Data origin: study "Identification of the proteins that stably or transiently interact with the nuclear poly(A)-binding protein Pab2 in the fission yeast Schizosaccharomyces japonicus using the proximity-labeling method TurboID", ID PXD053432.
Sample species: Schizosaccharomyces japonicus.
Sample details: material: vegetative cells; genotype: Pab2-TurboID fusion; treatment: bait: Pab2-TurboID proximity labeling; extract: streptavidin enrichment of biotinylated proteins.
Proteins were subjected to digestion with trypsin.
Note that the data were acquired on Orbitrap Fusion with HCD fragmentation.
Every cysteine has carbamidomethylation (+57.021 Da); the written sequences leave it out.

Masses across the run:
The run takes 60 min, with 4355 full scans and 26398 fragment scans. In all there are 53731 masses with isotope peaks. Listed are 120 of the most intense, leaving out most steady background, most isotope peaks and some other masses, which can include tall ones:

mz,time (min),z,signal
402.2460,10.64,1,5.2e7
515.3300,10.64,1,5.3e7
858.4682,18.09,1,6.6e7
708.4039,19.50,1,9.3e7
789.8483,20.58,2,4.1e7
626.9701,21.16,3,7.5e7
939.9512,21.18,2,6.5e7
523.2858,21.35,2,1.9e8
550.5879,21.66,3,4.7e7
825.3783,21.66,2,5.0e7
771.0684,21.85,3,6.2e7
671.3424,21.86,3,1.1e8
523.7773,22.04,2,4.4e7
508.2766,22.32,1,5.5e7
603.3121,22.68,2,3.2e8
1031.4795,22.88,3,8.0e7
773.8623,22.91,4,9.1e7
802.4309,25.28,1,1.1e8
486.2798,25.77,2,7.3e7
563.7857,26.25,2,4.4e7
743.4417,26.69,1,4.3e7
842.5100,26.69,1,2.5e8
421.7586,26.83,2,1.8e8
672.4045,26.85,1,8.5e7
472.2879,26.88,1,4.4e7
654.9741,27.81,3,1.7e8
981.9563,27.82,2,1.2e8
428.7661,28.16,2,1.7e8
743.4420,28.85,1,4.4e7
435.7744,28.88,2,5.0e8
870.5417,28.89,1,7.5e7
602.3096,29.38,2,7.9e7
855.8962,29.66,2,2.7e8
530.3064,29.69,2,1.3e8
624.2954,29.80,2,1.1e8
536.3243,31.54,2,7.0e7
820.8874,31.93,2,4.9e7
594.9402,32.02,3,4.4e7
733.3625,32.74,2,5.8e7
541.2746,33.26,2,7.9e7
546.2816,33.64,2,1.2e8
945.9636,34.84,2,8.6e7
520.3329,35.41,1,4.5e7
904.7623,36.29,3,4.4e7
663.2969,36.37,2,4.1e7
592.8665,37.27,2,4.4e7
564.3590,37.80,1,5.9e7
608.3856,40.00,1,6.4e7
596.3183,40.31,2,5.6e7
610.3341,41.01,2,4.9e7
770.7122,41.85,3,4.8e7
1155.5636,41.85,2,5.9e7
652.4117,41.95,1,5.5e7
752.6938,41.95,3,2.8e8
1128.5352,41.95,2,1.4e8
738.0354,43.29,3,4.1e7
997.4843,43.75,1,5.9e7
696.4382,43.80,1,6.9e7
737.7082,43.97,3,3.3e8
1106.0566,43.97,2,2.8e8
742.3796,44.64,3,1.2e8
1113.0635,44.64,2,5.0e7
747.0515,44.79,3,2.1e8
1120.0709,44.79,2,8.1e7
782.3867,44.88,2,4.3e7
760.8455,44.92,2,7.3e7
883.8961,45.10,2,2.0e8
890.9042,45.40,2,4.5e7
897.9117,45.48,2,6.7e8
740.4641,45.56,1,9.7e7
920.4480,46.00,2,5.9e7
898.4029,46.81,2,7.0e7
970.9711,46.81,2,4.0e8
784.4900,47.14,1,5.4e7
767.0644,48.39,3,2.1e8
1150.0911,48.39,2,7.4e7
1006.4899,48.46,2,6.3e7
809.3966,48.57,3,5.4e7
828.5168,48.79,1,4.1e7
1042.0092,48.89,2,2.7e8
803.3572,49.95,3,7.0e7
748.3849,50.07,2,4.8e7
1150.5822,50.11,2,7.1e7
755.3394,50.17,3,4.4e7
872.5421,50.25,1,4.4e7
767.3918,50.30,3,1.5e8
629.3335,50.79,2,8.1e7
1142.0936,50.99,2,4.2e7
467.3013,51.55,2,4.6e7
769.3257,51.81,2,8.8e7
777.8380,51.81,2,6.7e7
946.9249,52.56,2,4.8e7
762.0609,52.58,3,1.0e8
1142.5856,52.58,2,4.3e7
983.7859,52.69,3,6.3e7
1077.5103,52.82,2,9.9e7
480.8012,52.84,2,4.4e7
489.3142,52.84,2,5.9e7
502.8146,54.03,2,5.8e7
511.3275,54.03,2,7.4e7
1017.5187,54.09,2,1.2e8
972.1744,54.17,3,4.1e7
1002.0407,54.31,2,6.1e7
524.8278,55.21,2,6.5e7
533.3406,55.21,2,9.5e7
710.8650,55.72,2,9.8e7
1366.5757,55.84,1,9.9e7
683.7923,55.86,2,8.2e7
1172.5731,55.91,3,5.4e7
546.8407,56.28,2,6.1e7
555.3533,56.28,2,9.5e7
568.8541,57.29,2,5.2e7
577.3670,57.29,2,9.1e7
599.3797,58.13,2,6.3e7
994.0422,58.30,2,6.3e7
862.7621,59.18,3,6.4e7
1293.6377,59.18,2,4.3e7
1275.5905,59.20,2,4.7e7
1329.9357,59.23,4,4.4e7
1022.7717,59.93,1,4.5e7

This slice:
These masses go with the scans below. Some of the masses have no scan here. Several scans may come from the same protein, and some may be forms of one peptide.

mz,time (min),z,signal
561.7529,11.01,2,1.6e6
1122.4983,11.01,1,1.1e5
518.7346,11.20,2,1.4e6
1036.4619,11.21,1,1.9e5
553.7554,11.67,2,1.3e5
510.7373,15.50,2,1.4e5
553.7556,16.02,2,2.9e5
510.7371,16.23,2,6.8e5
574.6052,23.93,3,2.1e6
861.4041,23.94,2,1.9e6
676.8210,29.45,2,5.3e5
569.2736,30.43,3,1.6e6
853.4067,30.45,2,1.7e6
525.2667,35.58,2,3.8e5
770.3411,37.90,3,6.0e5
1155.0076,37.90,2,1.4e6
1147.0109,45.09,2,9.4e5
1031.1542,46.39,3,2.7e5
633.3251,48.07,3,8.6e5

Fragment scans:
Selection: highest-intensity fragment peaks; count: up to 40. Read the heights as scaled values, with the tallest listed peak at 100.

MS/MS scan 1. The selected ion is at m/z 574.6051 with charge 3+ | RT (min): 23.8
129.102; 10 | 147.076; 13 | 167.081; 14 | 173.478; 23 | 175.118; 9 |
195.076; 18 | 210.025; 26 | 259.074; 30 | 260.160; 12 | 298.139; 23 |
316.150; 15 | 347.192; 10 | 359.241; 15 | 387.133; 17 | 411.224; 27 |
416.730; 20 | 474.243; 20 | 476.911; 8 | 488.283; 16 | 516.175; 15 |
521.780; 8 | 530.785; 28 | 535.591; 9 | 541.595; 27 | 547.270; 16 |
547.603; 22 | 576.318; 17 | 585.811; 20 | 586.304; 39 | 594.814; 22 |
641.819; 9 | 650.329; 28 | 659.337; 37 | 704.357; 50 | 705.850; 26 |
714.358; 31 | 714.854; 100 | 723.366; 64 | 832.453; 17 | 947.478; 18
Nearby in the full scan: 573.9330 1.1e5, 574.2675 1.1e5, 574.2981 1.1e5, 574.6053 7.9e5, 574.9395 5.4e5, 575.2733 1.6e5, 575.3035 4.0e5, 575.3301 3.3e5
Possible identities:
1. EM(+15.99)QEQLDKESEALR 99%
Identified fragments:
129.102; 10 "none" | 147.076; 13 "none" | 167.081; 14 "none" | 173.478; 23 "none" | 175.118; 9 "y1" |
195.076; 18 "none" | 210.025; 26 "none" | 259.074; 30 "b2-18" | 260.160; 12 "none" | 298.139; 23 "none" |
316.150; 15 "none" | 347.192; 10 "none" | 359.241; 15 "y3" | 387.133; 17 "b3-18" | 411.224; 27 "none" |
416.730; 20 "y7(2+)" | 474.243; 20 "y8(2+)" | 476.911; 8 "none" | 488.283; 16 "y4" | 516.175; 15 "b4-18" |
521.780; 8 "y9-18(2+)" | 530.785; 28 "y9(2+)" | 535.591; 9 "none" | 541.595; 27 "none" | 547.270; 16 "none" |
547.603; 22 "none" | 576.318; 17 "none" | 585.811; 20 "y10-18(2+)" | 586.304; 39 "y10-17(2+)" | 594.814; 22 "y10(2+)" |
641.819; 9 "none" | 650.329; 28 "y11-18(2+)" | 659.337; 37 "y11(2+)" | 704.357; 50 "y6" | 705.850; 26 "none" |
714.358; 31 "y12-18(2+)" | 714.854; 100 "y12-17(2+)" | 723.366; 64 "y12(2+)" | 832.453; 17 "y7" | 947.478; 18 "y8"

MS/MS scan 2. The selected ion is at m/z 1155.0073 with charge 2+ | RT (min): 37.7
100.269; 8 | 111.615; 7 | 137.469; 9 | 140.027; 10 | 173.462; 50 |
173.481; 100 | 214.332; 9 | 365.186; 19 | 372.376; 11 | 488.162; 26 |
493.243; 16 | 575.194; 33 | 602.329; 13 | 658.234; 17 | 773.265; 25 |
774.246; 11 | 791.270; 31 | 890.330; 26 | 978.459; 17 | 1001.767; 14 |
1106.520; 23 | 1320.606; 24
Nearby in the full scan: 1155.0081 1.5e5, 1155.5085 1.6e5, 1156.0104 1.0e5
Possible identities:
1. (+42.01)-SDDQSTDVVDVQDQELQAM(+15.99)K 90%
Identified fragments:
100.269; 8 "none" | 111.615; 7 "none" | 137.469; 9 "none" | 140.027; 10 "none" | 173.462; 50 "none" |
173.481; 100 "none" | 214.332; 9 "none" | 365.186; 19 "y3" | 372.376; 11 "none" | 488.162; 26 "b4" |
493.243; 16 "y4" | 575.194; 33 "b5" | 602.329; 13 "none" | 658.234; 17 "b6-18" | 773.265; 25 "b7-18" |
774.246; 11 "b7-17" | 791.270; 31 "b7" | 890.330; 26 "b8" | 978.459; 17 "y8" | 1001.767; 14 "none" |
1106.520; 23 "y9" | 1320.606; 24 "y11"

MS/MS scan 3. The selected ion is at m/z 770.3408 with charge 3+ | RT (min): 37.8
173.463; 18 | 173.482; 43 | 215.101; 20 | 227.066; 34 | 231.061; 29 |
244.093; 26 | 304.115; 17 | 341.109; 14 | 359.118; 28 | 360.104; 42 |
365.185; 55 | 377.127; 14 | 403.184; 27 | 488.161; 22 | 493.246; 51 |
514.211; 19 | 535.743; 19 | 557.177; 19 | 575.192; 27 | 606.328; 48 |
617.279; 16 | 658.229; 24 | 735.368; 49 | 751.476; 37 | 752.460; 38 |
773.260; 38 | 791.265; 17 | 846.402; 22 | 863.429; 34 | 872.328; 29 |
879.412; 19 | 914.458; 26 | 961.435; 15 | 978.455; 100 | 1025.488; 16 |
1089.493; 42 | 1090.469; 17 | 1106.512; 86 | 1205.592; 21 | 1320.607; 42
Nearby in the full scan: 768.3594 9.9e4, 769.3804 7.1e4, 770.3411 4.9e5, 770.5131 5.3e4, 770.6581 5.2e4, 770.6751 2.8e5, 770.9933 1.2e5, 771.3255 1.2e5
Same neutral mass as scan 2, in a different charge state and at about the same time. Recurring here: scan 2's b4, b5, b7, y3, y4, y8, y9 and y11.
Possible identities:
1. (+42.01)-SDDQSTDVVDVQDQELQAM(+15.99)K 99%
Identified fragments:
173.463; 18 "none" | 173.482; 43 "none" | 215.101; 20 "int. DV" | 227.066; 34 "b2-18" | 231.061; 29 "int. DD" |
244.093; 26 "int. DQ" | 304.115; 17 "int. STD" | 341.109; 14 "none" | 359.118; 28 "int. DDQ" | 360.104; 42 "b3" |
365.185; 55 "y3" | 377.127; 14 "none" | 403.184; 27 "int. STDV" | 488.161; 22 "b4" | 493.246; 51 "y4" |
514.211; 19 "none" | 535.743; 19 "none" | 557.177; 19 "b5-18" | 575.192; 27 "b5" | 606.328; 48 "y5" |
617.279; 16 "none" | 658.229; 24 "b6-18" | 735.368; 49 "y6" | 751.476; 37 "none" | 752.460; 38 "none" |
773.260; 38 "b7-18" | 791.265; 17 "b7" | 846.402; 22 "y7-17" | 863.429; 34 "y7" | 872.328; 29 "b8-18" |
879.412; 19 "none" | 914.458; 26 "y8-64" | 961.435; 15 "y8-17" | 978.455; 100 "y8" | 1025.488; 16 "none" |
1089.493; 42 "y9-17" | 1090.469; 17 "none" | 1106.512; 86 "y9" | 1205.592; 21 "y10" | 1320.607; 42 "y11"

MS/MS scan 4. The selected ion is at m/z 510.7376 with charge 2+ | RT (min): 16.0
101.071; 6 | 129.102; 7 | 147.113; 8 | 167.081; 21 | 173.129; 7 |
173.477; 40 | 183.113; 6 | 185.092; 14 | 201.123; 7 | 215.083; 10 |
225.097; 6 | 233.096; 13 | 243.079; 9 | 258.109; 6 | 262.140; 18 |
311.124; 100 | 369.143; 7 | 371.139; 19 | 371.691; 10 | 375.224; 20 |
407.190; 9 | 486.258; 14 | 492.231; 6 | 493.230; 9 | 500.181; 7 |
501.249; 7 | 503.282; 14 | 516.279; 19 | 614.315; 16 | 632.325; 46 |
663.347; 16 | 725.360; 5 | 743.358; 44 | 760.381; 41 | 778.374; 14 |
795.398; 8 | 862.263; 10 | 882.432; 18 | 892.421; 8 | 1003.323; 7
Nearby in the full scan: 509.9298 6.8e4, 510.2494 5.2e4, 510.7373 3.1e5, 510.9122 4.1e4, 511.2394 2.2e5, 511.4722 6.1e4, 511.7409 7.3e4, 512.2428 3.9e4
Possible identities:
1. EMQEQLDK 99%
Identified fragments:
101.071; 6 "imm(Q)" | 129.102; 7 "y1-18" | 147.113; 8 "y1" | 167.081; 21 "none" | 173.129; 7 "none" |
173.477; 40 "none" | 183.113; 6 "none" | 185.092; 14 "none" | 201.123; 7 "none" | 215.083; 10 "none" |
225.097; 6 "none" | 233.096; 13 "a2" | 243.079; 9 "b2-18" | 258.109; 6 "int. QE" | 262.140; 18 "y2" |
311.124; 100 "none" | 369.143; 7 "none" | 371.139; 19 "b3-18" | 371.691; 10 "y6-18(2+)" | 375.224; 20 "y3" |
407.190; 9 "none" | 486.258; 14 "y4-17" | 492.231; 6 "none" | 493.230; 9 "none" | 500.181; 7 "b4-18" |
501.249; 7 "none" | 503.282; 14 "y4" | 516.279; 19 "none" | 614.315; 16 "y5-18" | 632.325; 46 "y5" |
663.347; 16 "none" | 725.360; 5 "none" | 743.358; 44 "y6-17" | 760.381; 41 "y6" | 778.374; 14 "none" |
795.398; 8 "none" | 862.263; 10 "none" | 882.432; 18 "none" | 892.421; 8 "none" | 1003.323; 7 "none"

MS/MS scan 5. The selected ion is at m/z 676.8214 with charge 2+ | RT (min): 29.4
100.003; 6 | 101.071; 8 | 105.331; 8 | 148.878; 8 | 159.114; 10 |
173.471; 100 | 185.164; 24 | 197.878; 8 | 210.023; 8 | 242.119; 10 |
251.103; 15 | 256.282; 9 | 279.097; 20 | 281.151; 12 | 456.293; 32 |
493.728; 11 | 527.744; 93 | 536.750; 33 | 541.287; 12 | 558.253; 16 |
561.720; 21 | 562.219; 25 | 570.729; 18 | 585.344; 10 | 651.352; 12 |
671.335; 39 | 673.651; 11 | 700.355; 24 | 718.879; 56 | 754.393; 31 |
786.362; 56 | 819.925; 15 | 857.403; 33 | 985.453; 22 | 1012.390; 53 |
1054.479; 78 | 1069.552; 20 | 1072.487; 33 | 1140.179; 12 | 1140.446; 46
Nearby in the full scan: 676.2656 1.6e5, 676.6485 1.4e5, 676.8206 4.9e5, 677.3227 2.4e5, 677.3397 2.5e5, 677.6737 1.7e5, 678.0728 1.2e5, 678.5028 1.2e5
Possible identities:
1. NDKEALDAQSVY 99%
Identified fragments:
100.003; 6 "none" | 101.071; 8 "imm(Q)" | 105.331; 8 "none" | 148.878; 8 "none" | 159.114; 10 "none" |
173.471; 100 "none" | 185.164; 24 "none" | 197.878; 8 "none" | 210.023; 8 "none" | 242.119; 10 "none" |
251.103; 15 "none" | 256.282; 9 "none" | 279.097; 20 "none" | 281.151; 12 "y2" | 456.293; 32 "none" |
493.728; 11 "none" | 527.744; 93 "b10-18(2+)" | 536.750; 33 "b10(2+)" | 541.287; 12 "none" | 558.253; 16 "b5" |
561.720; 21 "none" | 562.219; 25 "none" | 570.729; 18 "none" | 585.344; 10 "none" | 651.352; 12 "none" |
671.335; 39 "b6" | 673.651; 11 "none" | 700.355; 24 "none" | 718.879; 56 "none" | 754.393; 31 "none" |
786.362; 56 "b7" | 819.925; 15 "none" | 857.403; 33 "b8" | 985.453; 22 "b9" | 1012.390; 53 "none" |
1054.479; 78 "b10-18" | 1069.552; 20 "none" | 1072.487; 33 "b10" | 1140.179; 12 "none" | 1140.446; 46 "none"

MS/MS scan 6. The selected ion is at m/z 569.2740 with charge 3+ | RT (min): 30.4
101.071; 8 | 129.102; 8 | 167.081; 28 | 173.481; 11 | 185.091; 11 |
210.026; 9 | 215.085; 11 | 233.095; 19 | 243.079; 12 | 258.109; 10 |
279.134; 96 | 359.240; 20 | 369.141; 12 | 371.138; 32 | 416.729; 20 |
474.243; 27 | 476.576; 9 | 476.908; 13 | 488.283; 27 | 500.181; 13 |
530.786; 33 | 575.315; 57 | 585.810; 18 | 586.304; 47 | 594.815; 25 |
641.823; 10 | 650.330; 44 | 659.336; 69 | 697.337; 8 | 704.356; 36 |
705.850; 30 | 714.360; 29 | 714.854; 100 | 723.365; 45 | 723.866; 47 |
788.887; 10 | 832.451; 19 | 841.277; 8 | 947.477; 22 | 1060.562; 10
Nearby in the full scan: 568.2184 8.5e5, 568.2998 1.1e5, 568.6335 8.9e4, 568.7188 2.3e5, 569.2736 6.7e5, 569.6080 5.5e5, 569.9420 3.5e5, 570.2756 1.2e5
Against scan 1, this peptide measures about 15.99 Da lighter. The peaks in common include scan 1's y7, y7(2+), y8, y8(2+), y9(2+), y10(2+), y11(2+) and y12(2+).
Possible identities:
1. EMQEQLDKESEALR 99%
Identified fragments:
101.071; 8 "imm(Q)" | 129.102; 8 "none" | 167.081; 28 "none" | 173.481; 11 "none" | 185.091; 11 "none" |
210.026; 9 "none" | 215.085; 11 "none" | 233.095; 19 "a2" | 243.079; 12 "b2-18" | 258.109; 10 "int. QE" |
279.134; 96 "none" | 359.240; 20 "y3" | 369.141; 12 "none" | 371.138; 32 "b3-18" | 416.729; 20 "y7(2+)" |
474.243; 27 "y8(2+)" | 476.576; 9 "none" | 476.908; 13 "none" | 488.283; 27 "y4" | 500.181; 13 "b4-18" |
530.786; 33 "y9(2+)" | 575.315; 57 "y5" | 585.810; 18 "y10-18(2+)" | 586.304; 47 "y10-17(2+)" | 594.815; 25 "y10(2+)" |
641.823; 10 "none" | 650.330; 44 "y11-18(2+)" | 659.336; 69 "y11(2+)" | 697.337; 8 "none" | 704.356; 36 "y6" |
705.850; 30 "none" | 714.360; 29 "y12-18(2+)" | 714.854; 100 "y12-17(2+)" | 723.365; 45 "y12(2+)" | 723.866; 47 "y12(2+) 13C" |
788.887; 10 "y13(2+)" | 832.451; 19 "y7" | 841.277; 8 "none" | 947.477; 22 "y8" | 1060.562; 10 "y9"

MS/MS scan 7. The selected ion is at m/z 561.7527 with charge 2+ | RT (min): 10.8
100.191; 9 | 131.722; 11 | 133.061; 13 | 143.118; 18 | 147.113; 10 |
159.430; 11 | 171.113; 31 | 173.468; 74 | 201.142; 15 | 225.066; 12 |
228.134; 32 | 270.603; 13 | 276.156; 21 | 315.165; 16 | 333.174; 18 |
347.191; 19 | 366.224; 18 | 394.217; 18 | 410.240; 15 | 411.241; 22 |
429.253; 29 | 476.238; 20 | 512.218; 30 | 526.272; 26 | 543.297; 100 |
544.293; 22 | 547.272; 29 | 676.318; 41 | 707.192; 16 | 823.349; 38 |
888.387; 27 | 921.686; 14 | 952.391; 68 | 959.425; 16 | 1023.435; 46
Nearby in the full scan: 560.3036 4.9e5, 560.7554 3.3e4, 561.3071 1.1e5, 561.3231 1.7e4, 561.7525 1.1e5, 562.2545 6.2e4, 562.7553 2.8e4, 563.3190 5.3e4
Possible identities:
1. VAEM(+15.99)EAEAEK 99%
Identified fragments:
100.191; 9 "none" | 131.722; 11 "none" | 133.061; 13 "none" | 143.118; 18 "a2" | 147.113; 10 "y1" |
159.430; 11 "none" | 171.113; 31 "b2" | 173.468; 74 "none" | 201.142; 15 "none" | 225.066; 12 "none" |
228.134; 32 "none" | 270.603; 13 "none" | 276.156; 21 "y2" | 315.165; 16 "none" | 333.174; 18 "none" |
347.191; 19 "y3" | 366.224; 18 "none" | 394.217; 18 "none" | 410.240; 15 "none" | 411.241; 22 "none" |
429.253; 29 "none" | 476.238; 20 "y4" | 512.218; 30 "y9(2+)" | 526.272; 26 "none" | 543.297; 100 "none" |
544.293; 22 "none" | 547.272; 29 "y5" | 676.318; 41 "y6" | 707.192; 16 "none" | 823.349; 38 "y7" |
888.387; 27 "none" | 921.686; 14 "none" | 952.391; 68 "y8" | 959.425; 16 "y9-64" | 1023.435; 46 "y9"

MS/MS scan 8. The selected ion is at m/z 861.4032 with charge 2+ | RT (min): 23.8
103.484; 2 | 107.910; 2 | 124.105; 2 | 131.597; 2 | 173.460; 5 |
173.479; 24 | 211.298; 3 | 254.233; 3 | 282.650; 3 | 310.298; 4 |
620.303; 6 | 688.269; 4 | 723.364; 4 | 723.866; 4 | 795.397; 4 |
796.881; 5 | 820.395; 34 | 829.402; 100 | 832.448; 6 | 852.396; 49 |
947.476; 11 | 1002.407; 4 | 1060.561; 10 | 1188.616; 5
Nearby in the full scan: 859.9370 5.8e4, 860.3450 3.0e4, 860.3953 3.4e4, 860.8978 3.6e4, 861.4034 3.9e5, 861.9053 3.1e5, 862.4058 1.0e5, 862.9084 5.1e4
Same neutral mass as scan 1, in a different charge state and at about the same time. The peaks in common include that scan's y7, y8 and y12(2+).
Possible identities:
1. EM(+15.99)QEQLDKESEALR 90%
Identified fragments:
103.484; 2 "none" | 107.910; 2 "none" | 124.105; 2 "none" | 131.597; 2 "none" | 173.460; 5 "none" |
173.479; 24 "none" | 211.298; 3 "none" | 254.233; 3 "none" | 282.650; 3 "none" | 310.298; 4 "none" |
620.303; 6 "none" | 688.269; 4 "none" | 723.364; 4 "y12(2+)" | 723.866; 4 "y12(2+) 13C" | 795.397; 4 "none" |
796.881; 5 "y13(2+)" | 820.395; 34 "none" | 829.402; 100 "precursor-64(2+)" | 832.448; 6 "y7" | 852.396; 49 "precursor-18(2+)" |
947.476; 11 "y8" | 1002.407; 4 "none" | 1060.561; 10 "y9" | 1188.616; 5 "y10"

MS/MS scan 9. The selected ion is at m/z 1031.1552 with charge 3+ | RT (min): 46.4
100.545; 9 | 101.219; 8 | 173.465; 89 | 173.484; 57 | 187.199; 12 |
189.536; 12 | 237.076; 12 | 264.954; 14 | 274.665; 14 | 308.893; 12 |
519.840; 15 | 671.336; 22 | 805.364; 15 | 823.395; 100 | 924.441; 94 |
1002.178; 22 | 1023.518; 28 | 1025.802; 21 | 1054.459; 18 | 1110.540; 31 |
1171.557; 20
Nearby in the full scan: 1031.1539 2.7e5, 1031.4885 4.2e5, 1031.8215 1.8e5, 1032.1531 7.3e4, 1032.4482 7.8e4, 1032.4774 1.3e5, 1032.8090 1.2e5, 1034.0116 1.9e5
Possible identities:
1. NDKEALDAQSVYVGNVDYSVTPEELQAH 60%
2. anything else 40%
Identified fragments:
100.545; 9 "none" | 101.219; 8 "none" | 173.465; 89 "none" | 173.484; 57 "none" | 187.199; 12 "none" |
189.536; 12 "none" | 237.076; 12 "none" | 264.954; 14 "none" | 274.665; 14 "none" | 308.893; 12 "none" |
519.840; 15 "none" | 671.336; 22 "b6" | 805.364; 15 "none" | 823.395; 100 "y7" | 924.441; 94 "y8" |
1002.178; 22 "none" | 1023.518; 28 "y9" | 1025.802; 21 "none" | 1054.459; 18 "none" | 1110.540; 31 "y10" |
1171.557; 20 "b11"

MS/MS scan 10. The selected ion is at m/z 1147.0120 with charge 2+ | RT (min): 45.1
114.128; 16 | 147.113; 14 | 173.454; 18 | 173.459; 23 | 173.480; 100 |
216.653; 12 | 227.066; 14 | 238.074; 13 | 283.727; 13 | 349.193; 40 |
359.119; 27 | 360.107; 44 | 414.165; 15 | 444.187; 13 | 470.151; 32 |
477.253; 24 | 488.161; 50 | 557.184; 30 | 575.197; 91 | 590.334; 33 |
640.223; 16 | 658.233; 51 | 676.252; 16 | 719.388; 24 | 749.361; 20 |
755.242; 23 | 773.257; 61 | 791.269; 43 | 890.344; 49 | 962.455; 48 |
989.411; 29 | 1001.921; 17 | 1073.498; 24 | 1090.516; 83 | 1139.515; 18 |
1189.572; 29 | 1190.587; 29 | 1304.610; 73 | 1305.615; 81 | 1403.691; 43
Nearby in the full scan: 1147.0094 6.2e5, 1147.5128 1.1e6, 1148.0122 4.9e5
Against scan 2, the neutral mass is about 15.99 Da lighter. The peaks in common include that scan's b4, b5, b7 and b8. Shifted by that mass: that scan's y3 to 349.193, y4 to 477.253, y8 to 962.455, y9 to 1090.516, y11 to 1304.610.
Possible identities:
1. (+42.01)-SDDQSTDVVDVQDQELQAMK 99%
Identified fragments:
114.128; 16 "none" | 147.113; 14 "y1" | 173.454; 18 "none" | 173.459; 23 "none" | 173.480; 100 "none" |
216.653; 12 "none" | 227.066; 14 "b2-18" | 238.074; 13 "none" | 283.727; 13 "none" | 349.193; 40 "y3" |
359.119; 27 "int. DDQ" | 360.107; 44 "b3" | 414.165; 15 "none" | 444.187; 13 "none" | 470.151; 32 "b4-18" |
477.253; 24 "y4" | 488.161; 50 "b4" | 557.184; 30 "b5-18" | 575.197; 91 "b5" | 590.334; 33 "y5" |
640.223; 16 "none" | 658.233; 51 "b6-18" | 676.252; 16 "b6" | 719.388; 24 "y6" | 749.361; 20 "none" |
755.242; 23 "none" | 773.257; 61 "b7-18" | 791.269; 43 "b7" | 890.344; 49 "b8" | 962.455; 48 "y8" |
989.411; 29 "b9" | 1001.921; 17 "none" | 1073.498; 24 "y9-17" | 1090.516; 83 "y9" | 1139.515; 18 "none" |
1189.572; 29 "y10" | 1190.587; 29 "none" | 1304.610; 73 "y11" | 1305.615; 81 "y11 13C" | 1403.691; 43 "y12"

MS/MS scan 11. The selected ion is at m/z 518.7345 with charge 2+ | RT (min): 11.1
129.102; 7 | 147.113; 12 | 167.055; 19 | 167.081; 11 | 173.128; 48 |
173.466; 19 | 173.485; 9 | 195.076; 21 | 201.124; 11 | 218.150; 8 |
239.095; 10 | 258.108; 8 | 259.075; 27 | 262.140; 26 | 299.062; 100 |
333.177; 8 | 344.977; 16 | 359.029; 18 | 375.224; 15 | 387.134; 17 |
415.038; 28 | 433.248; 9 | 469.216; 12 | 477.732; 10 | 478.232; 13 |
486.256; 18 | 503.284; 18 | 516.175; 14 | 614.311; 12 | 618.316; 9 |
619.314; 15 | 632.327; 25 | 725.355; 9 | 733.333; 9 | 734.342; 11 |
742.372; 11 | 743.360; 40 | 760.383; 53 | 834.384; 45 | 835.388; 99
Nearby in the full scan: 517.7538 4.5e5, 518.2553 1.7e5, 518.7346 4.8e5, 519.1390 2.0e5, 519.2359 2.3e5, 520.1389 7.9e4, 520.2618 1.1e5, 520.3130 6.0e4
Against scan 4, the neutral mass is about 15.99 Da heavier. Shared peaks include scan 4's y1, y2, y3, y4, y5 and y6.
Possible identities:
1. EM(+15.99)QEQLDK 99%
Identified fragments:
129.102; 7 "y1-18" | 147.113; 12 "y1" | 167.055; 19 "none" | 167.081; 11 "none" | 173.128; 48 "none" |
173.466; 19 "none" | 173.485; 9 "none" | 195.076; 21 "none" | 201.124; 11 "none" | 218.150; 8 "none" |
239.095; 10 "none" | 258.108; 8 "none" | 259.075; 27 "b2-18" | 262.140; 26 "y2" | 299.062; 100 "none" |
333.177; 8 "none" | 344.977; 16 "none" | 359.029; 18 "none" | 375.224; 15 "y3" | 387.134; 17 "b3-18" |
415.038; 28 "none" | 433.248; 9 "none" | 469.216; 12 "none" | 477.732; 10 "none" | 478.232; 13 "none" |
486.256; 18 "y4-17" | 503.284; 18 "y4" | 516.175; 14 "b4-18" | 614.311; 12 "y5-18" | 618.316; 9 "none" |
619.314; 15 "none" | 632.327; 25 "y5" | 725.355; 9 "none" | 733.333; 9 "none" | 734.342; 11 "none" |
742.372; 11 "y6-18" | 743.360; 40 "y6-17" | 760.383; 53 "y6" | 834.384; 45 "none" | 835.388; 99 "none"

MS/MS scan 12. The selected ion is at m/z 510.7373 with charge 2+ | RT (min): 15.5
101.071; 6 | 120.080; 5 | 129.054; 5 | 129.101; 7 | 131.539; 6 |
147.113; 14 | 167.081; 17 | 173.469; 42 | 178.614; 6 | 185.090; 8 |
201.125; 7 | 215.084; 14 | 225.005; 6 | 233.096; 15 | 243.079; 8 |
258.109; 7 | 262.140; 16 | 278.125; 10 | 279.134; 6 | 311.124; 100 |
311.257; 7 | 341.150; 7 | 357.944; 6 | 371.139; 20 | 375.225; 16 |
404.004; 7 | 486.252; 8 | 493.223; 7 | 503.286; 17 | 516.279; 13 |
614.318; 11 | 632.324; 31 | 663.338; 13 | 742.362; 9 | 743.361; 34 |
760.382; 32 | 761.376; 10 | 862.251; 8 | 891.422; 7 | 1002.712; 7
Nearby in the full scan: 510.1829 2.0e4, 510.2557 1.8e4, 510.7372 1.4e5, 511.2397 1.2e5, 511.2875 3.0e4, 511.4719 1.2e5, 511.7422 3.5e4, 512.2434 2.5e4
Same precursor as scan 4. The peaks in common include that scan's y1, y2, y3, y4, y5 and y6.
Possible identities:
1. EMQEQLDK 99%
Identified fragments:
101.071; 6 "imm(Q)" | 120.080; 5 "none" | 129.054; 5 "none" | 129.101; 7 "y1-18" | 131.539; 6 "none" |
147.113; 14 "y1" | 167.081; 17 "none" | 173.469; 42 "none" | 178.614; 6 "none" | 185.090; 8 "none" |
201.125; 7 "none" | 215.084; 14 "none" | 225.005; 6 "none" | 233.096; 15 "a2" | 243.079; 8 "b2-18" |
258.109; 7 "int. QE" | 262.140; 16 "y2" | 278.125; 10 "none" | 279.134; 6 "none" | 311.124; 100 "none" |
311.257; 7 "none" | 341.150; 7 "none" | 357.944; 6 "none" | 371.139; 20 "b3-18" | 375.225; 16 "y3" |
404.004; 7 "none" | 486.252; 8 "y4-17" | 493.223; 7 "none" | 503.286; 17 "y4" | 516.279; 13 "none" |
614.318; 11 "y5-18" | 632.324; 31 "y5" | 663.338; 13 "none" | 742.362; 9 "none" | 743.361; 34 "y6-17" |
760.382; 32 "y6" | 761.376; 10 "none" | 862.251; 8 "none" | 891.422; 7 "y7" | 1002.712; 7 "none"

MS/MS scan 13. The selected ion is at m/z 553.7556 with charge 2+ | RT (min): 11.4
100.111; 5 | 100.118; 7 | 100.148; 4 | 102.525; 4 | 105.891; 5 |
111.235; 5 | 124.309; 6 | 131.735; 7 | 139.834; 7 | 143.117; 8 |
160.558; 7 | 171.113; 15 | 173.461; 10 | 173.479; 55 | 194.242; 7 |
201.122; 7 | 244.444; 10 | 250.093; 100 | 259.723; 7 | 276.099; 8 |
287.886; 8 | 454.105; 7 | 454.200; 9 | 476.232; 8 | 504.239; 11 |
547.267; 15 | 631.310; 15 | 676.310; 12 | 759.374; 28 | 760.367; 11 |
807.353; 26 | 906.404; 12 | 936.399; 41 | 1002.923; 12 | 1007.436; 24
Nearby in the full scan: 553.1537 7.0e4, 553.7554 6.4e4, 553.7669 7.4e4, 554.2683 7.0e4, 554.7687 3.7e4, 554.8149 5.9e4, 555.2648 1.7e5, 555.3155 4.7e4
Compared with scan 7, the neutral mass is about 15.99 Da lighter. The peaks in common include scan 7's b2, y4, y5 and y6. Moved by the same mass: that scan's y7 to 807.353, y8 to 936.399, y9 to 1007.436.
Possible identities:
1. VAEMEAEAEK 99%
Identified fragments:
100.111; 5 "none" | 100.118; 7 "none" | 100.148; 4 "none" | 102.525; 4 "none" | 105.891; 5 "none" |
111.235; 5 "none" | 124.309; 6 "none" | 131.735; 7 "none" | 139.834; 7 "none" | 143.117; 8 "a2" |
160.558; 7 "none" | 171.113; 15 "b2" | 173.461; 10 "none" | 173.479; 55 "none" | 194.242; 7 "none" |
201.122; 7 "none" | 244.444; 10 "none" | 250.093; 100 "none" | 259.723; 7 "none" | 276.099; 8 "none" |
287.886; 8 "none" | 454.105; 7 "none" | 454.200; 9 "none" | 476.232; 8 "y4" | 504.239; 11 "none" |
547.267; 15 "y5" | 631.310; 15 "none" | 676.310; 12 "y6" | 759.374; 28 "none" | 760.367; 11 "none" |
807.353; 26 "y7" | 906.404; 12 "none" | 936.399; 41 "y8" | 1002.923; 12 "none" | 1007.436; 24 "y9"

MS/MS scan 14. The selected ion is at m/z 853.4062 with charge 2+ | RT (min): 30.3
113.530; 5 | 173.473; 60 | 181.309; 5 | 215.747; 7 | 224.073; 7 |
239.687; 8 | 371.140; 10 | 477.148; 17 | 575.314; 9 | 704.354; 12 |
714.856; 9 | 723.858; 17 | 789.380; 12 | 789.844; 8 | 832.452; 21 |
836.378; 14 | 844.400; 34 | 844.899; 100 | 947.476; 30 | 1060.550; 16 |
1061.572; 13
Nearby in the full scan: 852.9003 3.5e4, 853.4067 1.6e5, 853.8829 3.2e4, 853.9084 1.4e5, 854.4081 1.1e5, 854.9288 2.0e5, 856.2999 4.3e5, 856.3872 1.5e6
The same neutral mass as scan 6, at another charge and at about the same time. Recurring here: that scan's y5, y6, y7, y8 and y9.
Possible identities:
1. EMQEQLDKESEALR 90%
Identified fragments:
113.530; 5 "none" | 173.473; 60 "none" | 181.309; 5 "none" | 215.747; 7 "none" | 224.073; 7 "none" |
239.687; 8 "none" | 371.140; 10 "b3-18" | 477.148; 17 "none" | 575.314; 9 "y5" | 704.354; 12 "y6" |
714.856; 9 "y12-17(2+)" | 723.858; 17 "none" | 789.380; 12 "none" | 789.844; 8 "none" | 832.452; 21 "y7" |
836.378; 14 "none" | 844.400; 34 "precursor-18(2+)" | 844.899; 100 "precursor-17(2+)" | 947.476; 30 "y8" | 1060.550; 16 "y9" |
1061.572; 13 "none"

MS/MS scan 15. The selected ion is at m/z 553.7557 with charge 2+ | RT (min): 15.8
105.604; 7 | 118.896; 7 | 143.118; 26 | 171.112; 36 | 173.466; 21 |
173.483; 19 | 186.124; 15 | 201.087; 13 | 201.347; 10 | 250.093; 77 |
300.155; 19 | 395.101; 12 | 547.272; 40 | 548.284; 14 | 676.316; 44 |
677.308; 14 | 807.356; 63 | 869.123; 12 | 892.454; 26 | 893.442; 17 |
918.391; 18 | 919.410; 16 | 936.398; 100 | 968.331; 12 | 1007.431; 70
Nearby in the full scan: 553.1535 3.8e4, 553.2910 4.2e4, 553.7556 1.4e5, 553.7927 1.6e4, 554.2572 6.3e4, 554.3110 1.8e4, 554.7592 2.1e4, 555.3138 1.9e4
Same precursor as scan 13, but 4 min later. Shared peaks include that scan's b2, y5, y6, y7, y8 and y9.
Possible identities:
1. VAEMEAEAEK 99%
Identified fragments:
105.604; 7 "none" | 118.896; 7 "none" | 143.118; 26 "a2" | 171.112; 36 "b2" | 173.466; 21 "none" |
173.483; 19 "none" | 186.124; 15 "none" | 201.087; 13 "int. AE" | 201.347; 10 "none" | 250.093; 77 "none" |
300.155; 19 "b3" | 395.101; 12 "none" | 547.272; 40 "y5" | 548.284; 14 "none" | 676.316; 44 "y6" |
677.308; 14 "none" | 807.356; 63 "y7" | 869.123; 12 "none" | 892.454; 26 "none" | 893.442; 17 "none" |
918.391; 18 "y8-18" | 919.410; 16 "none" | 936.398; 100 "y8" | 968.331; 12 "none" | 1007.431; 70 "y9"

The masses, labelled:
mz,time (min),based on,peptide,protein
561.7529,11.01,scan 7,VAEM(+15.99)EAEAEK,pab2
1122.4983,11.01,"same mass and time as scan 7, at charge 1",VAEM(+15.99)EAEAEK,pab2
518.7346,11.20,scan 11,EM(+15.99)QEQLDK,pab2
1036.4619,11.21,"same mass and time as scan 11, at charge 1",EM(+15.99)QEQLDK,pab2
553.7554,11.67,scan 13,VAEMEAEAEK,pab2
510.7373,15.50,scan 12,EMQEQLDK,pab2
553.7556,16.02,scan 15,VAEMEAEAEK,pab2
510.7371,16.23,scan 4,EMQEQLDK,pab2
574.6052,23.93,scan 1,EM(+15.99)QEQLDKESEALR,pab2
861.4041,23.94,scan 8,EM(+15.99)QEQLDKESEALR,pab2
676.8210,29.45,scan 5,NDKEALDAQSVY,pab2
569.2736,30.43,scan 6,EMQEQLDKESEALR,pab2
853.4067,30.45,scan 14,EMQEQLDKESEALR,pab2
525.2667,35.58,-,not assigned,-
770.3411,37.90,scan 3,(+42.01)-SDDQSTDVVDVQDQELQAM(+15.99)K,pab2
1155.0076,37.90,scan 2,(+42.01)-SDDQSTDVVDVQDQELQAM(+15.99)K,pab2
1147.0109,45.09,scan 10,(+42.01)-SDDQSTDVVDVQDQELQAMK,pab2
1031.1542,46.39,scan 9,NDKEALDAQSVYVGNVDYSVTPEELQAH (uncertain),"pab2, if the peptide is right"
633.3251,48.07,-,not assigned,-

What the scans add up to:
- Scans 1, 2, 3, 4, 5, 6, 7, 8, 10, 11, 12, 13, 14 and 15: 5 peptides of Poly(A) binding protein Pab2 (pab2, B6K794). These scans cover residues 2-21, 24-33 and 36-61 of its 174 residues. Scan 9 may belong here too.